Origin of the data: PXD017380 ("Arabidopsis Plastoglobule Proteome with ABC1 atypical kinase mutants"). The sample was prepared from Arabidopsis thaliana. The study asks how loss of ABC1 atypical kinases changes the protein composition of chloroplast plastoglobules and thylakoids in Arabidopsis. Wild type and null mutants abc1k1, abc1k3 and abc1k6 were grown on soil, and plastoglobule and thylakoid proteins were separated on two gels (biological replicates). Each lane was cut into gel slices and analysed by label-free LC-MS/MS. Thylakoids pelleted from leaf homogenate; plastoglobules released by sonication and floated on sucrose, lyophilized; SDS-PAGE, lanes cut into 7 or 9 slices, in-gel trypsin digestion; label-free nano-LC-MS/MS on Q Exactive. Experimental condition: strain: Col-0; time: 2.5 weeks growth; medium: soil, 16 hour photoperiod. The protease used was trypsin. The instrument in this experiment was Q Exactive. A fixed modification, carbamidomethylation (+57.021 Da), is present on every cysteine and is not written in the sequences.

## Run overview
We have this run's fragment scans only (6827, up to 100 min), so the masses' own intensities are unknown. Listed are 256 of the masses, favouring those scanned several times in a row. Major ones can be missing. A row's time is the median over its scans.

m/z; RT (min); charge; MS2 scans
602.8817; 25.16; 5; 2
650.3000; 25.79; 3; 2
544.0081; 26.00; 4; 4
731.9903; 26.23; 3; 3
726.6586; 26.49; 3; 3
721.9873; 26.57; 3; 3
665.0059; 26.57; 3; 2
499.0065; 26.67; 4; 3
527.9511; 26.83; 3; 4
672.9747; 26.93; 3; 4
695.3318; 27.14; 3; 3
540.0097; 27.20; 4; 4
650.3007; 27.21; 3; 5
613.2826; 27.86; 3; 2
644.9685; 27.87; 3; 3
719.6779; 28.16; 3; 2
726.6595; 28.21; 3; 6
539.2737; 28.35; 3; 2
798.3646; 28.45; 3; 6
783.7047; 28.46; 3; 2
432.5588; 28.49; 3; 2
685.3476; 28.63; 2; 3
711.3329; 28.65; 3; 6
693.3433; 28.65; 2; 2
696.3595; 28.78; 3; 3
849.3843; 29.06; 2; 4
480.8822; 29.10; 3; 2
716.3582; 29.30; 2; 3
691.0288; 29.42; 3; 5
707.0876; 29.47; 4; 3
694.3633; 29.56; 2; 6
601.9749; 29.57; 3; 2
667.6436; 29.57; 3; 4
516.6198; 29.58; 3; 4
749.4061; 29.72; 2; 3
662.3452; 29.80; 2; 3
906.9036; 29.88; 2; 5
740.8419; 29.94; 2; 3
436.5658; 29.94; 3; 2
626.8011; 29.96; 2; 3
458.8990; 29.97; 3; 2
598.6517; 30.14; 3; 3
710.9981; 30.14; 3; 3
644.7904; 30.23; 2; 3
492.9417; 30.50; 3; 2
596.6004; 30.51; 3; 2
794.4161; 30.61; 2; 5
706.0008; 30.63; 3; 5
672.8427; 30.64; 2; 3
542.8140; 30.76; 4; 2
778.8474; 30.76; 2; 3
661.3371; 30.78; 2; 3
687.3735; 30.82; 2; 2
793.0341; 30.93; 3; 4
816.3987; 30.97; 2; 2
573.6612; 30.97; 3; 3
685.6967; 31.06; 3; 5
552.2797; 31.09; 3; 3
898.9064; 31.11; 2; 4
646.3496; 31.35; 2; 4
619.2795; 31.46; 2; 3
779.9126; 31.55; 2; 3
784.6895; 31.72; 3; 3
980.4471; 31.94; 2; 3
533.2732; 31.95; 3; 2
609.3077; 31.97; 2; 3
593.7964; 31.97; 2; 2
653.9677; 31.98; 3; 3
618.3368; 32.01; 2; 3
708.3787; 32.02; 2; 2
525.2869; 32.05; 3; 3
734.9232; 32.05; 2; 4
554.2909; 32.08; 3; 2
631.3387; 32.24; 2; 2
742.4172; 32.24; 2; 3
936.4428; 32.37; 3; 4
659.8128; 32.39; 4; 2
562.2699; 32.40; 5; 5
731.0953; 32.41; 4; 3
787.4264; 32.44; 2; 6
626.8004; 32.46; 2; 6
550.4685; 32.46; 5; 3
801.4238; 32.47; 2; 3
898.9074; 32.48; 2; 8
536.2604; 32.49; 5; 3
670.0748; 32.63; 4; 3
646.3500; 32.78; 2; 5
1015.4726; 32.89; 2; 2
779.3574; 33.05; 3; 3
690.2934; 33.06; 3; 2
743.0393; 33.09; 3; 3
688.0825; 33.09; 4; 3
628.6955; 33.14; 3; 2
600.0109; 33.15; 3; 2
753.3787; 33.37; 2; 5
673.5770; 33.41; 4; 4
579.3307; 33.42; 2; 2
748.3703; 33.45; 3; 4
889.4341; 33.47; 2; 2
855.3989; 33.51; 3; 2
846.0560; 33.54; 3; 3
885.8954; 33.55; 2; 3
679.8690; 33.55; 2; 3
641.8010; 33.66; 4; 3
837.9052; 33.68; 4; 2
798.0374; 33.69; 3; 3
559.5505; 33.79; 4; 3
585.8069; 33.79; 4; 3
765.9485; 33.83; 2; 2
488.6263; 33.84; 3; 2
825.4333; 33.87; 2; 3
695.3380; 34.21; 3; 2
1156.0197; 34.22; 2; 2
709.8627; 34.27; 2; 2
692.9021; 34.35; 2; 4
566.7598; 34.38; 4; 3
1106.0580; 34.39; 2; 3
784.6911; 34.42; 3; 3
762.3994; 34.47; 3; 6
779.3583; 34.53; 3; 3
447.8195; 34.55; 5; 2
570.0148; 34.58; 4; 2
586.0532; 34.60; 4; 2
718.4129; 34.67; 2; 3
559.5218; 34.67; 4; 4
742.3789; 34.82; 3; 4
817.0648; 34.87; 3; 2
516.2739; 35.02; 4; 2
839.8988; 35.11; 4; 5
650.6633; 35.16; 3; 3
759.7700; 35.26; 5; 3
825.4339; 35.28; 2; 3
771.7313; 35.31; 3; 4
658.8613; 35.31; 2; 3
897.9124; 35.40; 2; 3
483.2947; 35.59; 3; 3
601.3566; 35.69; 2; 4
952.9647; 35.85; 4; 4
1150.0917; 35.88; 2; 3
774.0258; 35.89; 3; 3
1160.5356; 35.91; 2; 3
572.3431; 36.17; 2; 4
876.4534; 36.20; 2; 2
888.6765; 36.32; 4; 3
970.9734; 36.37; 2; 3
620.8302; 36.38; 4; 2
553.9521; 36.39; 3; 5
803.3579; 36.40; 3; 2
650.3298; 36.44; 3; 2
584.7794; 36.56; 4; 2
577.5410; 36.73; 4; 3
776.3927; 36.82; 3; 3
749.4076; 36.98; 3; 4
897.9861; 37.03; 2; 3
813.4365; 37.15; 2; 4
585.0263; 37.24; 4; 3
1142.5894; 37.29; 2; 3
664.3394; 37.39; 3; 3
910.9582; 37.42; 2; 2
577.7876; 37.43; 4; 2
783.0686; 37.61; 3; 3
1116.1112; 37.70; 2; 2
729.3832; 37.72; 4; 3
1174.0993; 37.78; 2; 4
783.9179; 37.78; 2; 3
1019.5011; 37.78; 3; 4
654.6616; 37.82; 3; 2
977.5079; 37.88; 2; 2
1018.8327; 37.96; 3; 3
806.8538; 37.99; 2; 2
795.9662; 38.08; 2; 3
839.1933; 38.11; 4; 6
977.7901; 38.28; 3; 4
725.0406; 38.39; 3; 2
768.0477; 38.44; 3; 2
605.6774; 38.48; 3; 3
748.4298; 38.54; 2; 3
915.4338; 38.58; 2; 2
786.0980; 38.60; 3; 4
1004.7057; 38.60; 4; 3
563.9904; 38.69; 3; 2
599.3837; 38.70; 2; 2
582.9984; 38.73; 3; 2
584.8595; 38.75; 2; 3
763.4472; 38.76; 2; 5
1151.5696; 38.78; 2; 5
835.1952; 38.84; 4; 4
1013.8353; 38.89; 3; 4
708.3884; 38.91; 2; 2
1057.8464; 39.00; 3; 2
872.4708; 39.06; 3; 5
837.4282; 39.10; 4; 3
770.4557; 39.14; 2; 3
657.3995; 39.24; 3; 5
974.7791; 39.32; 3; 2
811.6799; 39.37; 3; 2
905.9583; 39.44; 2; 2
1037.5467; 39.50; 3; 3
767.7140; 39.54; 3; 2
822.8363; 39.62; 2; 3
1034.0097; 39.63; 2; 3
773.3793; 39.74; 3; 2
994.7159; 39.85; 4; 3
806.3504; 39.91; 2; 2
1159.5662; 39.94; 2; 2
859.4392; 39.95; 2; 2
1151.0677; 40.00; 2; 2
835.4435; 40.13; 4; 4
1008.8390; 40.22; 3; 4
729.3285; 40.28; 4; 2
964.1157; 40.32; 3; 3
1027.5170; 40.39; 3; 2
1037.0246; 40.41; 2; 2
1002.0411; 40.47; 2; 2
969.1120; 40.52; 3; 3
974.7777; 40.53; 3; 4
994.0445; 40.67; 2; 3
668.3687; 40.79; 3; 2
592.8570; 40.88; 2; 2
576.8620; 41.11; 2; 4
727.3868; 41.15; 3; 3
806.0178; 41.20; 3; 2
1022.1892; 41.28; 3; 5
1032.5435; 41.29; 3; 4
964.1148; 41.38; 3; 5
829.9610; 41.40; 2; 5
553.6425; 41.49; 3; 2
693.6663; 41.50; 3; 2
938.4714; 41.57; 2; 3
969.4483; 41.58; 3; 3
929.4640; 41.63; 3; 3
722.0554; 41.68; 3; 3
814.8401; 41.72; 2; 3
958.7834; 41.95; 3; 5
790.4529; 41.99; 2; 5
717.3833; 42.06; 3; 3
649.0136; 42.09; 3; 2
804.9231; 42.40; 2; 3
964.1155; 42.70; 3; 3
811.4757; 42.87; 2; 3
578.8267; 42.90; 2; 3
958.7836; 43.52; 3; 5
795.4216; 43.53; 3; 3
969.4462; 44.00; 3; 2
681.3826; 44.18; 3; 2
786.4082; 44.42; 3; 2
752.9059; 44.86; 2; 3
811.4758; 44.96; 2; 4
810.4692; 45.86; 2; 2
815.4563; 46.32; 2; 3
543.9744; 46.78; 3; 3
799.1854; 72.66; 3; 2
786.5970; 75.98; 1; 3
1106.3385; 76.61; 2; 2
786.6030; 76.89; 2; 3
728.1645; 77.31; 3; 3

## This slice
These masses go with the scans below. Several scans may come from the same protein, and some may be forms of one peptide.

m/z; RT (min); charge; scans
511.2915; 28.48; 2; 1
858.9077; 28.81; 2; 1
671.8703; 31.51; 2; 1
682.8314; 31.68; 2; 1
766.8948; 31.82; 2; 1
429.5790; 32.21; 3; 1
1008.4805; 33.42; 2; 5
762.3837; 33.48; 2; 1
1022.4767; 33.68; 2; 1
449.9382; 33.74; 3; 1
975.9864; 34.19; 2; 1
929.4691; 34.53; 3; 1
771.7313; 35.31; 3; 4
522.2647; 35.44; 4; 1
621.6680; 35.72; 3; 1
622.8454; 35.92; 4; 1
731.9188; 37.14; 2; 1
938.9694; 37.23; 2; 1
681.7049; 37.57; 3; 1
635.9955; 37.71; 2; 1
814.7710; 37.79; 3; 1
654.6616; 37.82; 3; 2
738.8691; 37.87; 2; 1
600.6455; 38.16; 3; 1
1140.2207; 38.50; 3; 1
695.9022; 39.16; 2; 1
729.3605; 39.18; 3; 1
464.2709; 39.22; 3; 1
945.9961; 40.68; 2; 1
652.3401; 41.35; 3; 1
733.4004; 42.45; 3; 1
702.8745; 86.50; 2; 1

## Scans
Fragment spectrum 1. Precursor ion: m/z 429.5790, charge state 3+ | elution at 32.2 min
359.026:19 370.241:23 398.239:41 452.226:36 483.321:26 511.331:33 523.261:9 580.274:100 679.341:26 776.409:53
Top candidate: IIGGGLPVGAYGGR 0.90
Source protein: Glutamate-1-semialdehyde 2,1-aminomutase 2, chloroplastic (GSA2, Q42522) (or a close relative)
Assignments: a5 370.241; b5 398.239; y4 452.226; b6 511.331; y5 523.261; y6 580.274; y7 679.341; y8 776.409

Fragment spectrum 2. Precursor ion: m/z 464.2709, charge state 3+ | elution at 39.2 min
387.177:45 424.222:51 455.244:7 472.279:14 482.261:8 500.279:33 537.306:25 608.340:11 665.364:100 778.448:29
Top candidate: LSDAILLGAIGGYK 0.90
Source protein: 3-isopropylmalate dehydrogenase 1, chloroplastic (IMDH1, Q9FMT1)
Assignments: y4 424.222; a5 472.279; b5-H2O 482.261; b5 500.279; y5 537.306; y6 608.340; y7 665.364; y8 778.448

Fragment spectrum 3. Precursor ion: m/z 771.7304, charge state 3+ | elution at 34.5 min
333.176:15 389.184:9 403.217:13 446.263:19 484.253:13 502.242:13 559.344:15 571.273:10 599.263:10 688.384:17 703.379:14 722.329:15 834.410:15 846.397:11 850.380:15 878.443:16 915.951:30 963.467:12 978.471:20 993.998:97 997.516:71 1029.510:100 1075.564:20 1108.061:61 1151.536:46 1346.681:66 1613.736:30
Top candidate: VGVAGVM[+15.9949]SHIS[+27.9949]TGGGASLELLEGK 0.15; or VGVAGVM[+15.9949]SHISTGGGAS[+27.9949]LELLEGK 0.15; or VGVAGVM[+15.9949]SHIST[+27.9949]GGGASLELLEGK 0.05
Source protein: Phosphoglycerate kinase 1, chloroplastic (PGK1, Q9LD57) (or a close relative), if the peptide is right
Assignments, taking the likeliest candidate: y3 333.176; y4 446.263; b10++ 484.253; y5 559.344; y6 688.384; y18++ 915.951; y20++ 993.998; y21-CH4SO++ 997.516; y21++ 1029.510; y14 1346.681

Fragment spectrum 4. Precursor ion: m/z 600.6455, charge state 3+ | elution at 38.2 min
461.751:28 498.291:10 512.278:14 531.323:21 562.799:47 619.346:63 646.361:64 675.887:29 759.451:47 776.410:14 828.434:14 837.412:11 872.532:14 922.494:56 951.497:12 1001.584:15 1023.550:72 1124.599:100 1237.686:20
Top candidate: no reliable match

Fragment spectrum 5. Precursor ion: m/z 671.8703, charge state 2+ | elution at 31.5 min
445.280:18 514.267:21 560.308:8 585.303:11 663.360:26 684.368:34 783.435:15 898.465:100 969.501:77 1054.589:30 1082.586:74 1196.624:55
Top candidate: RIEDAVVDALNK 0.99
Source protein: 3-isopropylmalate dehydrogenase 1, chloroplastic (IMDH1, Q9FMT1)
Assignments: y4 445.280; b4 514.267; y5 560.308; b5 585.303; prec-NH3++ 663.360; b6 684.368; b7 783.435; b8 898.465; b9 969.501; a10 1054.589; b10 1082.586; b11 1196.624

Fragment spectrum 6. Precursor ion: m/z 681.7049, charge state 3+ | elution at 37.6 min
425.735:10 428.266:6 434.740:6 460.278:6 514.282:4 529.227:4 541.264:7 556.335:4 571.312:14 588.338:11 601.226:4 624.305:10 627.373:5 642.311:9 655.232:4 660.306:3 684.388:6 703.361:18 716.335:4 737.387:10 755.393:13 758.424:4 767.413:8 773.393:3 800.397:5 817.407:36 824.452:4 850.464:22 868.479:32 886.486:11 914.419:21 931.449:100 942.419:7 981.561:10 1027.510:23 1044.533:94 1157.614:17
Top candidate: LLLDTAGTTILNNDQEALK 0.99
Source protein: Initiation factor 4F subunit (DUF1350) (T18D12_110, Q9M236)
Assignments: y4 460.278; b5 556.335; y5-NH3 571.312; y5 588.338; b6 627.373; b7 684.388; y6 703.361; y7 817.407; b9-H2O 868.479; b9 886.486; y8-NH3 914.419; y8 931.449; b10-H2O 981.561; y9-NH3 1027.510; y9 1044.533; y10 1157.614

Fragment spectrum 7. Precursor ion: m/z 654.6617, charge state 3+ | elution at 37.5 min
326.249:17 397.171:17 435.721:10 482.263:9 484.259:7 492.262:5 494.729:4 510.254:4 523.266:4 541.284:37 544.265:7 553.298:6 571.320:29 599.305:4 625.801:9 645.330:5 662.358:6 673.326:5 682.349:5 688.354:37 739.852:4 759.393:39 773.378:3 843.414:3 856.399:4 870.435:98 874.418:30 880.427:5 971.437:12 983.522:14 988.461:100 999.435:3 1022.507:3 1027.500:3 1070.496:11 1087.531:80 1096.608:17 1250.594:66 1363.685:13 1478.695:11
Top candidate: LAS[+27.9949]LADLYVNDAFGTAHR 0.65; or [+27.9949]-LASLADLYVNDAFGTAHR 0.20
Source protein: Phosphoglycerate kinase 1, chloroplastic (PGK1, Q9LD57) (or a close relative)
Assignments, taking the likeliest candidate: y4 484.259; y9++ 494.729; y5 541.284; y10++ 544.265; b6 599.305; y11++ 625.801; y12++ 682.349; y6 688.354; y13++ 739.852; y7 759.393; y8-H2O 856.399; y8 874.418; y16-H2O++ 880.427; y9-NH3 971.437; y9 988.461; y10-NH3 1070.496; y10 1087.531; y11 1250.594; y12 1363.685

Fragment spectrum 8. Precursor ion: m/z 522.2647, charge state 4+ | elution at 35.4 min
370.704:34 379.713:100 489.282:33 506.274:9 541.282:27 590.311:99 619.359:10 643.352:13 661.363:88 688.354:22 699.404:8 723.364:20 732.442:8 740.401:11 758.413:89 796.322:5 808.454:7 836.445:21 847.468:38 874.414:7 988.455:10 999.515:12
Top candidate: KLASLADLYVNDAFGTAHR and an aluminium ion in place of three protons (+23.958 Da), position not fixed by the fragments 0.40
Source protein: Phosphoglycerate kinase 1, chloroplastic (PGK1, Q9LD57) (or a close relative), if the peptide is right
Assignments: y5 541.282; y6 688.354; b7 723.364; a8 808.454; b8 836.445; y8 874.414; y9 988.455; b9 999.515

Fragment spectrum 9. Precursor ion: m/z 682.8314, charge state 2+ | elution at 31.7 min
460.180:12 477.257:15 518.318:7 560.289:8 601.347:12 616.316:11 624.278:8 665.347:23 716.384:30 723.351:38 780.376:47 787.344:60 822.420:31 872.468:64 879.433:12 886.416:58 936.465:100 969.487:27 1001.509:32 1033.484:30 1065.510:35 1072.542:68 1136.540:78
Top candidate: EVAEGVDM[+15.9949]MIVR 0.70; or EVAEGVDMM[+15.9949]IVR 0.30
Source protein: 3-isopropylmalate dehydrogenase 1, chloroplastic (IMDH1, Q9FMT1)
Assignments, taking the likeliest candidate: y4 518.318; y5-CH4SO 601.347; y5 665.347; y6 780.376; y8-CH4SO 872.468; y7 879.433; y8 936.465; y9-CH4SO 1001.509; y9 1065.510; y10-CH4SO 1072.542; y10 1136.540

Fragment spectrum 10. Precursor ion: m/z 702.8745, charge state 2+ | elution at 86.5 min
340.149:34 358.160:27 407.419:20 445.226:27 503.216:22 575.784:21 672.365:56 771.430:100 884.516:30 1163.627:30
Top candidate: ELDYLVGAVSNPK 0.90
Source protein: Phosphoglycerate kinase 1, chloroplastic (PGK1, Q9LD57) (or a close relative)
Assignments: b3-H2O 340.149; b3 358.160; b4-H2O 503.216; y7 672.365; y8 771.430; y9 884.516

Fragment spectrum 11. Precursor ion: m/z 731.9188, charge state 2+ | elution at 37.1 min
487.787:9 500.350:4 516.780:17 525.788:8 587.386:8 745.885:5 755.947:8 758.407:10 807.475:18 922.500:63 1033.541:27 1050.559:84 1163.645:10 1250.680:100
Top candidate: IVSIQN[+0.9840]GYSLLVR 0.99
Source protein: F19P19.12 protein (F19P19.12, P93818)
Assignments: y4 500.350; y9-H2O++ 516.780; y9++ 525.788; y5 587.386; y7 807.475; y8 922.500; y9-NH3 1033.541; y9 1050.559; y10 1163.645; y11 1250.680

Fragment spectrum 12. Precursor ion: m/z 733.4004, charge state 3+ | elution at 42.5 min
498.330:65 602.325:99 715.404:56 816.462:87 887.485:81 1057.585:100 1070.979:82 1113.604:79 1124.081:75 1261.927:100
Top candidate: AVVSADQGSVVQGLATLADQLR 0.60
Source protein: Oleoyl-acyl carrier protein thioesterase 1, chloroplastic (FATA, Q42561), if the peptide is right
Assignments: y5 602.325; y6 715.404; y7 816.462; y8 887.485; y10 1057.585

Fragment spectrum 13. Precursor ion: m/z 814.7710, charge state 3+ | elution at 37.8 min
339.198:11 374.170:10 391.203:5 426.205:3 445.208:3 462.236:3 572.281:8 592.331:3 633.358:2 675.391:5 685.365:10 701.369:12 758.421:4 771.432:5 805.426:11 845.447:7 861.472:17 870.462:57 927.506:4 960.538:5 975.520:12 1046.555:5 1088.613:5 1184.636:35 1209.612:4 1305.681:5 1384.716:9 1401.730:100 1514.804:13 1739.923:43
Top candidate: QYVAQIPQLPNTEVWFQRPK 0.90
Source protein: ATP phosphoribosyltransferase 1, chloroplastic (HISN1A, Q9S762) (or a close relative)
Assignments: b3-NH3 374.170; b3 391.203; b4-NH3 445.208; b4 462.236; b5-H2O 572.281; y5 675.391; b6-H2O 685.365; y11++ 701.369; y6 861.472; y14++ 870.462; y7 960.538; y11-NH3 1384.716; y11 1401.730; y12 1514.804; y14 1739.923

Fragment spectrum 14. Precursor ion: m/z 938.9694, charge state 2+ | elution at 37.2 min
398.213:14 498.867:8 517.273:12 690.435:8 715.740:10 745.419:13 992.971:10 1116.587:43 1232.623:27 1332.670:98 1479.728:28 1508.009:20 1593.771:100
Top candidate: PSVNFTDEEIQELTVR 0.90
Source protein: Malate dehydrogenase, chloroplastic (At3g47520, Q9SN86)
Assignments: y6 745.419; y9 1116.587; y11 1332.670; y12 1479.728; y13 1593.771

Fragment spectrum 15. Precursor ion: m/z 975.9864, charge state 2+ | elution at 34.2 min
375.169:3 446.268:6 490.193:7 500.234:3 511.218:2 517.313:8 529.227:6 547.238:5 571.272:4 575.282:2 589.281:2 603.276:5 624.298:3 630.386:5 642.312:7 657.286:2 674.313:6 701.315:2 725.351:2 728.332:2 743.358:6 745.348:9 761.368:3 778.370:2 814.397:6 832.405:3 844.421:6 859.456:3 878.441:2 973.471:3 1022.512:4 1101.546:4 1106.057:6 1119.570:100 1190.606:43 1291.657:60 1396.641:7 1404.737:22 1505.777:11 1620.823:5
Top candidate: AATSDTLTAPYNDIAAVEK 0.99
Source protein: Glutamate-1-semialdehyde 2,1-aminomutase 2, chloroplastic (GSA2, Q42522)
Assignments: internal-PYN 375.169; y4 446.268; internal-PYND 490.193; b6-H2O 529.227; b6 547.238; internal-PYNDI 603.276; y6 630.386; b7-H2O 642.312; internal-PYNDIA 674.313; b8-H2O 743.358; b8 761.368; b9-H2O 814.397; b9 832.405; y8 859.456; y9 1022.512; y10-H2O 1101.546; y10 1119.570; y11 1190.606; y12 1291.657; y13 1404.737; y14 1505.777; y15 1620.823

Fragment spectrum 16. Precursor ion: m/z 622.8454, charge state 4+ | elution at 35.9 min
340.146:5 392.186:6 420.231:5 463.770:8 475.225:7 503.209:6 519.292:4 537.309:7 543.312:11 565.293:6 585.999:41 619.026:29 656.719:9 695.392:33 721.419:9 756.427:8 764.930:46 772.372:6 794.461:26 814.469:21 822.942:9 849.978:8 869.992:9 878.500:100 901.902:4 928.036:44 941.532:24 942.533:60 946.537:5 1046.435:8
Top candidate: ELDYLVGAVSNPKRPFAAIVGGSK 0.90
Source protein: Phosphoglycerate kinase 1, chloroplastic (PGK1, Q9LD57) (or a close relative)
Assignments: b3-H2O 340.146; b4-H2O 503.209; y16+++ 543.312; y18+++ 585.999; y19+++ 619.026; y20+++ 656.719; y14++ 721.419; y15-NH3++ 756.427; y15++ 764.930; y16++ 814.469; y17++ 849.978; y18-NH3++ 869.992; y18++ 878.500; y19++ 928.036; y10 946.537

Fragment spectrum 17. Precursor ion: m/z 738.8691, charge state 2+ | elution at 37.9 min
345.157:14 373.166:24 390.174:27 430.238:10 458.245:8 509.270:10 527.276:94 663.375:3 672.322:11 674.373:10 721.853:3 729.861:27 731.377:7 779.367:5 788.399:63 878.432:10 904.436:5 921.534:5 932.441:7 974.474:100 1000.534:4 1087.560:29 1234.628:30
Top candidate: QNFIWGGFPGPEK 0.99
Source protein: Uncharacterized methyltransferase At1g78140, chloroplastic (At1g78140, Q8LBV4)
Assignments: b3 390.174; y4 430.238; y5-H2O 509.270; y5 527.276; b5-NH3 672.322; prec-H2O++ 729.861; y7 731.377; y8 788.399; b8-H2O 932.441; y9 974.474; y10 1087.560; y11 1234.628

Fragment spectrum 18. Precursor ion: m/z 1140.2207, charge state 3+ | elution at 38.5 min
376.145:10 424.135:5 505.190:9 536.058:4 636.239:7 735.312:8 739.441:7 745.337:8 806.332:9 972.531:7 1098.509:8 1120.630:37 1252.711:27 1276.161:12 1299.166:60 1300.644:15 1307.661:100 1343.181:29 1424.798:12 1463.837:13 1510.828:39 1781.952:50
Top candidate: DIM[+15.9949]EMVAPAGPM[+15.9949]YQAGTLSGNPLAMTAGIHTLK 0.40; or DIM[+15.9949]EM[+15.9949]VAPAGPMYQAGTLSGNPLAMTAGIHTLK 0.30; or DIMEM[+15.9949]VAPAGPM[+15.9949]YQAGTLSGNPLAMTAGIHTLK 0.20
Source protein: Glutamate-1-semialdehyde 2,1-aminomutase 2, chloroplastic (GSA2, Q42522) (or a close relative)
Assignments, taking the likeliest candidate: b4 505.190; b5 636.239; b6 735.312; y7 739.441; b7 806.332; y12 1252.711; y15 1510.828; y18 1781.952

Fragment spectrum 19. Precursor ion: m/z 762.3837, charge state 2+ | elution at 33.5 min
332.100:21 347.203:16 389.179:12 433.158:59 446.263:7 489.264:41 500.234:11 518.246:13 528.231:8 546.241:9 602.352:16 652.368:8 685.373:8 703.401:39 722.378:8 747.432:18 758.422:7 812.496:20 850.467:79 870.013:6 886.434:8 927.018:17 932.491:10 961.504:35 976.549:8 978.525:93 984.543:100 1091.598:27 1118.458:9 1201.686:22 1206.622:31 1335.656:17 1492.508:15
Top candidate: TSEDIQFTIAAAEK 0.99
Source protein: Glutamate-1-semialdehyde 2,1-aminomutase 2, chloroplastic (GSA2, Q42522)
Assignments: b4 433.158; y5 489.264; a5 518.246; b5-H2O 528.231; b5 546.241; y6 602.352; y7 703.401; y8 850.467; y9-NH3 961.504; y9 978.525; y10 1091.598; y11 1206.622; y12 1335.656

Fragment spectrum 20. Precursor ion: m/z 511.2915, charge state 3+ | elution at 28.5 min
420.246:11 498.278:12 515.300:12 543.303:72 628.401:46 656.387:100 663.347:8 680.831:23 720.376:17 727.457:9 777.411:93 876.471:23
Top candidate: RPFAAIVGGS[+27.9949]KVSSK 0.20; or RPFAAIVGGSK[+27.9949]VSSK 0.10
Source protein: Phosphoglycerate kinase 1, chloroplastic (PGK1, Q9LD57) (or a close relative), if the peptide is right
Assignments, taking the likeliest candidate: y4 420.246; b5 543.303; b6 656.387; y7 720.376; y8 777.411; y9 876.471

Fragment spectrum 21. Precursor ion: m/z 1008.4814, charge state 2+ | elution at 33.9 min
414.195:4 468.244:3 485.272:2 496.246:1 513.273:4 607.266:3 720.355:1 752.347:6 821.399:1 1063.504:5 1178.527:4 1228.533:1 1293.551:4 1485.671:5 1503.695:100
Top candidate: ADLNVPLDDNQTITDDTR 0.90
Source protein: Phosphoglycerate kinase 1, chloroplastic (PGK1, Q9LD57)
Assignments: b4 414.195; a5 485.272; b5-NH3 496.246; b5 513.273; y5 607.266; y6 720.355; y13++ 752.347; y7 821.399; y9 1063.504; y10 1178.527; y11 1293.551; y13-H2O 1485.671; y13 1503.695

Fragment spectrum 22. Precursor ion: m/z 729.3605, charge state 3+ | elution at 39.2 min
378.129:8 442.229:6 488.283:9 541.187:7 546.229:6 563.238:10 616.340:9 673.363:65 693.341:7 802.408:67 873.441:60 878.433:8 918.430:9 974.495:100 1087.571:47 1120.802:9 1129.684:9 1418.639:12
Top candidate: SATISVDDFYLTAEGQAELR 0.90
Source protein: D-glycerate 3-kinase, chloroplastic (GLYK, Q944I4)
Assignments: internal-DDF 378.129; b5-H2O 442.229; y4 488.283; y5 616.340; y6 673.363; y7 802.408; y8 873.441; y9 974.495; y10 1087.571

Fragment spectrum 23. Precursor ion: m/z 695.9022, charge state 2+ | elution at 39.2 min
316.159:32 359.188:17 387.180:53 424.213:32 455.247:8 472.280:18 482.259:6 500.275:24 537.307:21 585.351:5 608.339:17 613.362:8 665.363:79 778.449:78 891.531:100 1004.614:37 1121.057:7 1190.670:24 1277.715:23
Same neutral mass as scan 2, in a different charge state and at about the same time. The peaks in common include scan 2's b5, y4, y5, y6, y7 and y8.
Top candidate: LSDAILLGAIGGYK 0.99
Source protein: 3-isopropylmalate dehydrogenase 1, chloroplastic (IMDH1, Q9FMT1)
Assignments: b4 387.180; y4 424.213; a5 472.280; b5-H2O 482.259; b5 500.275; y5 537.307; y6 608.339; b6 613.362; y7 665.363; y8 778.449; y9 891.531; y10 1004.614; y12 1190.670; y13 1277.715

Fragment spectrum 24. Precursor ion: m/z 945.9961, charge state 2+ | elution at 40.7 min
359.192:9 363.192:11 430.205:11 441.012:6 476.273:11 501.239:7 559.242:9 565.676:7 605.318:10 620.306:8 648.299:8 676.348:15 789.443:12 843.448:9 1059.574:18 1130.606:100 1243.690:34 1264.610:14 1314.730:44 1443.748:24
Top candidate: FAAGTEAIANK[+27.9949]LAELSEK 0.90
Source protein: Phosphoglycerate kinase 1, chloroplastic (PGK1, Q9LD57)
Assignments: y3 363.192; b5-H2O 430.205; y4 476.273; b6-H2O 559.242; y5 605.318; a7 620.306; b7 648.299; y6 676.348; y7 789.443; y9 1059.574; y10 1130.606; y11 1243.690; y12 1314.730; y13 1443.748

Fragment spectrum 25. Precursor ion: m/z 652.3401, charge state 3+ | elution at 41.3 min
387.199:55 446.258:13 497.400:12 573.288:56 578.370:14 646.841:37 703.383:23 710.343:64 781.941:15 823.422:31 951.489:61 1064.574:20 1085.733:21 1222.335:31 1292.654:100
Top candidate: LGTDYIDLLQIHWPDR 0.99
Source protein: F19P19.12 protein (F19P19.12, P93818)
Assignments: y3 387.199; y4 573.288; y10++ 646.841; y11++ 703.383; y5 710.343; y6 823.422; y7 951.489; y8 1064.574; y10 1292.654

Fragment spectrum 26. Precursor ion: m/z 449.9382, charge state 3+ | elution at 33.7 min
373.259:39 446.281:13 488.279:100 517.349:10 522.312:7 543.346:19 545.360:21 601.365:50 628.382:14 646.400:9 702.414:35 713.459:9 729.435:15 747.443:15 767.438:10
Top candidate: KLFGVTTLDVVR 0.90
Source protein: Malate dehydrogenase, chloroplastic (At3g47520, Q9SN86) (or a close relative)
Assignments: y3 373.259; b4 446.281; y4 488.279; y5 601.365; b6-H2O 628.382; b6 646.400; y6 702.414; b7-H2O 729.435; b7 747.443

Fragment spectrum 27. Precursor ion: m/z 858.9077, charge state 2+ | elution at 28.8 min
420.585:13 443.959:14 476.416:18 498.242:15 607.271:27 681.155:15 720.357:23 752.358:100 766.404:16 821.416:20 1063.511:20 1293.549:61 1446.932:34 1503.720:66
Against scan 21, this peptide measures about 299.15 Da lighter. Shared peaks include scan 21's y5, y6, y7, y9, y11, y13 and y13++.
Top candidate: NVPLDDNQTITDDTR 0.90
Source protein: Phosphoglycerate kinase 1, chloroplastic (PGK1, Q9LD57)
Assignments: y5 607.271; y6 720.357; y13++ 752.358; y7 821.416; y9 1063.511; y11 1293.549; y13 1503.720

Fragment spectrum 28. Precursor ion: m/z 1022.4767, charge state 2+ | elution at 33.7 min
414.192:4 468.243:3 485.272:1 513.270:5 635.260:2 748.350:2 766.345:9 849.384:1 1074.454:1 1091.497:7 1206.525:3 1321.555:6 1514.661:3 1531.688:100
Top candidate: ADLNVPLDDNQTIT[+27.9949]DDTR 0.20; or ADLNVPLDDNQTITDDT[+27.9949]R 0.20
Source protein: Phosphoglycerate kinase 1, chloroplastic (PGK1, Q9LD57), if the peptide is right
Assignments, taking the likeliest candidate: b4 414.192; a5 485.272; b5 513.270; y5 635.260; y6 748.350; y13++ 766.345; y7 849.384; y9-NH3 1074.454; y9 1091.497; y10 1206.525; y11 1321.555; y13-NH3 1514.661; y13 1531.688

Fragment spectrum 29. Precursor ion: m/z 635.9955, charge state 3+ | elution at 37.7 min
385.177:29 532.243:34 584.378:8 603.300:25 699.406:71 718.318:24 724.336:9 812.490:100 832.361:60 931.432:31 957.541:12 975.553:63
Top candidate: KLASLADLYVNDAFGTAH 0.99
Source protein: Phosphoglycerate kinase 1, chloroplastic (PGK1, Q9LD57) (or a close relative)
Assignments: b6 584.378; b7 699.406; y7 718.318; b8 812.490; y8 832.361; y9 931.432; b9-H2O 957.541; b9 975.553

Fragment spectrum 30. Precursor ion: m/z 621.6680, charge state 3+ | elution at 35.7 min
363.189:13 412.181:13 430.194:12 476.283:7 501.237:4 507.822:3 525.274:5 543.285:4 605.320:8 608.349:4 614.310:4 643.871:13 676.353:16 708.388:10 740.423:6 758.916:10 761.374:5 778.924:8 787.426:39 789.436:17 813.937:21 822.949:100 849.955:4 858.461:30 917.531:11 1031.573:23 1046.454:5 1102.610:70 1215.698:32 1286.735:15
Against scan 24, this peptide measures about 28.00 Da lighter. Shared peaks include that scan's y3, y5, y6 and y7. Moved by the same mass: that scan's y9 to 1031.573, y10 to 1102.610, y11 to 1215.698, y12 to 1286.735.
Top candidate: FAAGTEAIANKLAELSEK 0.99
Source protein: Phosphoglycerate kinase 1, chloroplastic (PGK1, Q9LD57)
Assignments: y3 363.189; y5 605.320; y11++ 608.349; y12++ 643.871; y6 676.353; y13++ 708.388; y14++ 758.916; y15++ 787.426; y7 789.436; y16-H2O++ 813.937; y16++ 822.949; y17++ 858.461; y8 917.531; y9 1031.573; y10 1102.610; y11 1215.698; y12 1286.735

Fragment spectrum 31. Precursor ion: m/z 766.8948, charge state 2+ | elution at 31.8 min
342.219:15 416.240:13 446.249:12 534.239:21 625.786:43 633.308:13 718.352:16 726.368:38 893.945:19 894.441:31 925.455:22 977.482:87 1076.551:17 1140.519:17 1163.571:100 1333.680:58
Top candidate: AQGLSVGSSLVEED[+14.0157]K 0.15; or AQGLSVGSSLVE[+14.0157]EDK 0.10; or AQGLSVGSSLVEE[+14.0157]DK 0.10
Source protein: Phosphoglycerate kinase 1, chloroplastic (PGK1, Q9LD57) (or a close relative), if the peptide is right
Assignments, taking the likeliest candidate: y4 534.239; y5 633.308; y9 977.482; y10 1076.551; y11 1163.571; y13 1333.680

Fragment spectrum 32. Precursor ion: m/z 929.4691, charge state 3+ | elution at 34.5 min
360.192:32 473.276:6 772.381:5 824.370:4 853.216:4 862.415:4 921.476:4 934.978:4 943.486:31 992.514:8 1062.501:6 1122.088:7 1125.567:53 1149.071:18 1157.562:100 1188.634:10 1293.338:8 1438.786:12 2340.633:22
Top candidate: VM[+15.9949]LLPESDPNATHIM[+15.9949]IATGTGVAPYR 0.60
Source protein: Ferredoxin--NADP reductase, root isozyme 2, chloroplastic (RFNR2, Q9S9P8), if the peptide is right
Assignments: b3 360.192; b4 473.276; y9 921.476; y18-NH3++ 934.978; y18++ 943.486; y10 992.514; y22++ 1157.562; y12-CH4SO 1188.634; y14-CH4SO 1438.786

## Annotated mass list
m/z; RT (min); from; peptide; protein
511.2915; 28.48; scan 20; RPFAAIVGGS[+27.9949]KVSSK (only a guess); PGK1 (or a close relative), if the peptide is right
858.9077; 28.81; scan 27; NVPLDDNQTITDDTR; PGK1
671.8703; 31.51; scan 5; RIEDAVVDALNK; IMDH1
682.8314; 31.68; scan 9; EVAEGVDM[+15.9949]MIVR (site uncertain); IMDH1
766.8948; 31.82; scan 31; AQGLSVGSSLVEED[+14.0157]K (only a guess); PGK1 (or a close relative), if the peptide is right
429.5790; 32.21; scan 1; IIGGGLPVGAYGGR; GSA2 (or a close relative)
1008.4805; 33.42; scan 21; ADLNVPLDDNQTITDDTR; PGK1
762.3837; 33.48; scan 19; TSEDIQFTIAAAEK; GSA2
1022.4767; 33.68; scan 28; ADLNVPLDDNQTIT[+27.9949]DDTR (only a guess); PGK1, if the peptide is right
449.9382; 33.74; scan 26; KLFGVTTLDVVR; At3g47520 (or a close relative)
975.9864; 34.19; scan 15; AATSDTLTAPYNDIAAVEK; GSA2
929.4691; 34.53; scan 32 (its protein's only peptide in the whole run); VM[+15.9949]LLPESDPNATHIM[+15.9949]IATGTGVAPYR (uncertain); RFNR2, if the peptide is right (rests on one peptide)
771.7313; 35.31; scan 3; VGVAGVM[+15.9949]SHIS[+27.9949]TGGGASLELLEGK (only a guess); PGK1 (or a close relative), if the peptide is right
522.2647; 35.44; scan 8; KLASLADLYVNDAFGTAHR with an aluminium ion in place of three protons (+23.958 Da) (unlocalised) (only a guess); PGK1 (or a close relative), if the peptide is right
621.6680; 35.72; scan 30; FAAGTEAIANKLAELSEK; PGK1
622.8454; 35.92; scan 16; ELDYLVGAVSNPKRPFAAIVGGSK; PGK1 (or a close relative)
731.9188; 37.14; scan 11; IVSIQN[+0.9840]GYSLLVR; F19P19.12
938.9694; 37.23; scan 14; PSVNFTDEEIQELTVR; At3g47520
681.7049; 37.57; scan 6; LLLDTAGTTILNNDQEALK; Initiation factor 4F subunit (DUF1350) (Q9M236)
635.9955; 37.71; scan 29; KLASLADLYVNDAFGTAH; PGK1 (or a close relative)
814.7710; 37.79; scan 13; QYVAQIPQLPNTEVWFQRPK; HISN1A (or a close relative)
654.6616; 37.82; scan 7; LAS[+27.9949]LADLYVNDAFGTAHR (site uncertain); PGK1 (or a close relative)
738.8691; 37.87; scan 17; QNFIWGGFPGPEK; At1g78140
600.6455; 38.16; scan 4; unassigned; -
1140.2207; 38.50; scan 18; DIM[+15.9949]EMVAPAGPM[+15.9949]YQAGTLSGNPLAMTAGIHTLK (site uncertain); GSA2 (or a close relative)
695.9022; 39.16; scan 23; LSDAILLGAIGGYK; IMDH1
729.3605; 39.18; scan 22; SATISVDDFYLTAEGQAELR; GLYK
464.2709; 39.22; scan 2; LSDAILLGAIGGYK; IMDH1
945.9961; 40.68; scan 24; FAAGTEAIANK[+27.9949]LAELSEK; PGK1
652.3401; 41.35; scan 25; LGTDYIDLLQIHWPDR; F19P19.12
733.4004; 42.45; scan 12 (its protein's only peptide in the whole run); AVVSADQGSVVQGLATLADQLR (uncertain); FATA, if the peptide is right (rests on one peptide)
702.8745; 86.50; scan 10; ELDYLVGAVSNPK; PGK1 (or a close relative)

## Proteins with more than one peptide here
- Scans 1, 15, 18 and 19: 4 peptides of Glutamate-1-semialdehyde 2,1-aminomutase 2, chloroplastic (GSA2, Q42522). These scans cover residues 218-236, 313-326, 328-360 and 454-467 of its 472 residues. 2 of the peptides could also come from a close relative.
- Scans 2, 5, 9 and 23: 3 peptides of 3-isopropylmalate dehydrogenase 1, chloroplastic (IMDH1, Q9FMT1). These scans cover residues 109-122, 167-178 and 362-373 of its 409 residues.
- Scans 7, 10, 16, 21, 24, 27, 29 and 30: 7 peptides of Phosphoglycerate kinase 1, chloroplastic (PGK1, Q9LD57). These scans cover residues 99-116, 212-230, 254-277 and 407-424 of its 481 residues. 4 of the peptides could also come from a close relative. Scans 3, 8, 20, 28 and 31 may belong here too.
- Scans 11 and 25: 2 peptides of F19P19.12 protein (F19P19.12, P93818). These scans cover residues 218-233 and 298-310 of its 453 residues.
- Scans 14 and 26: 2 peptides of Malate dehydrogenase, chloroplastic (At3g47520, Q9SN86). These scans cover residues 223-234 and 272-287 of its 403 residues. 1 of the peptides could also come from a close relative.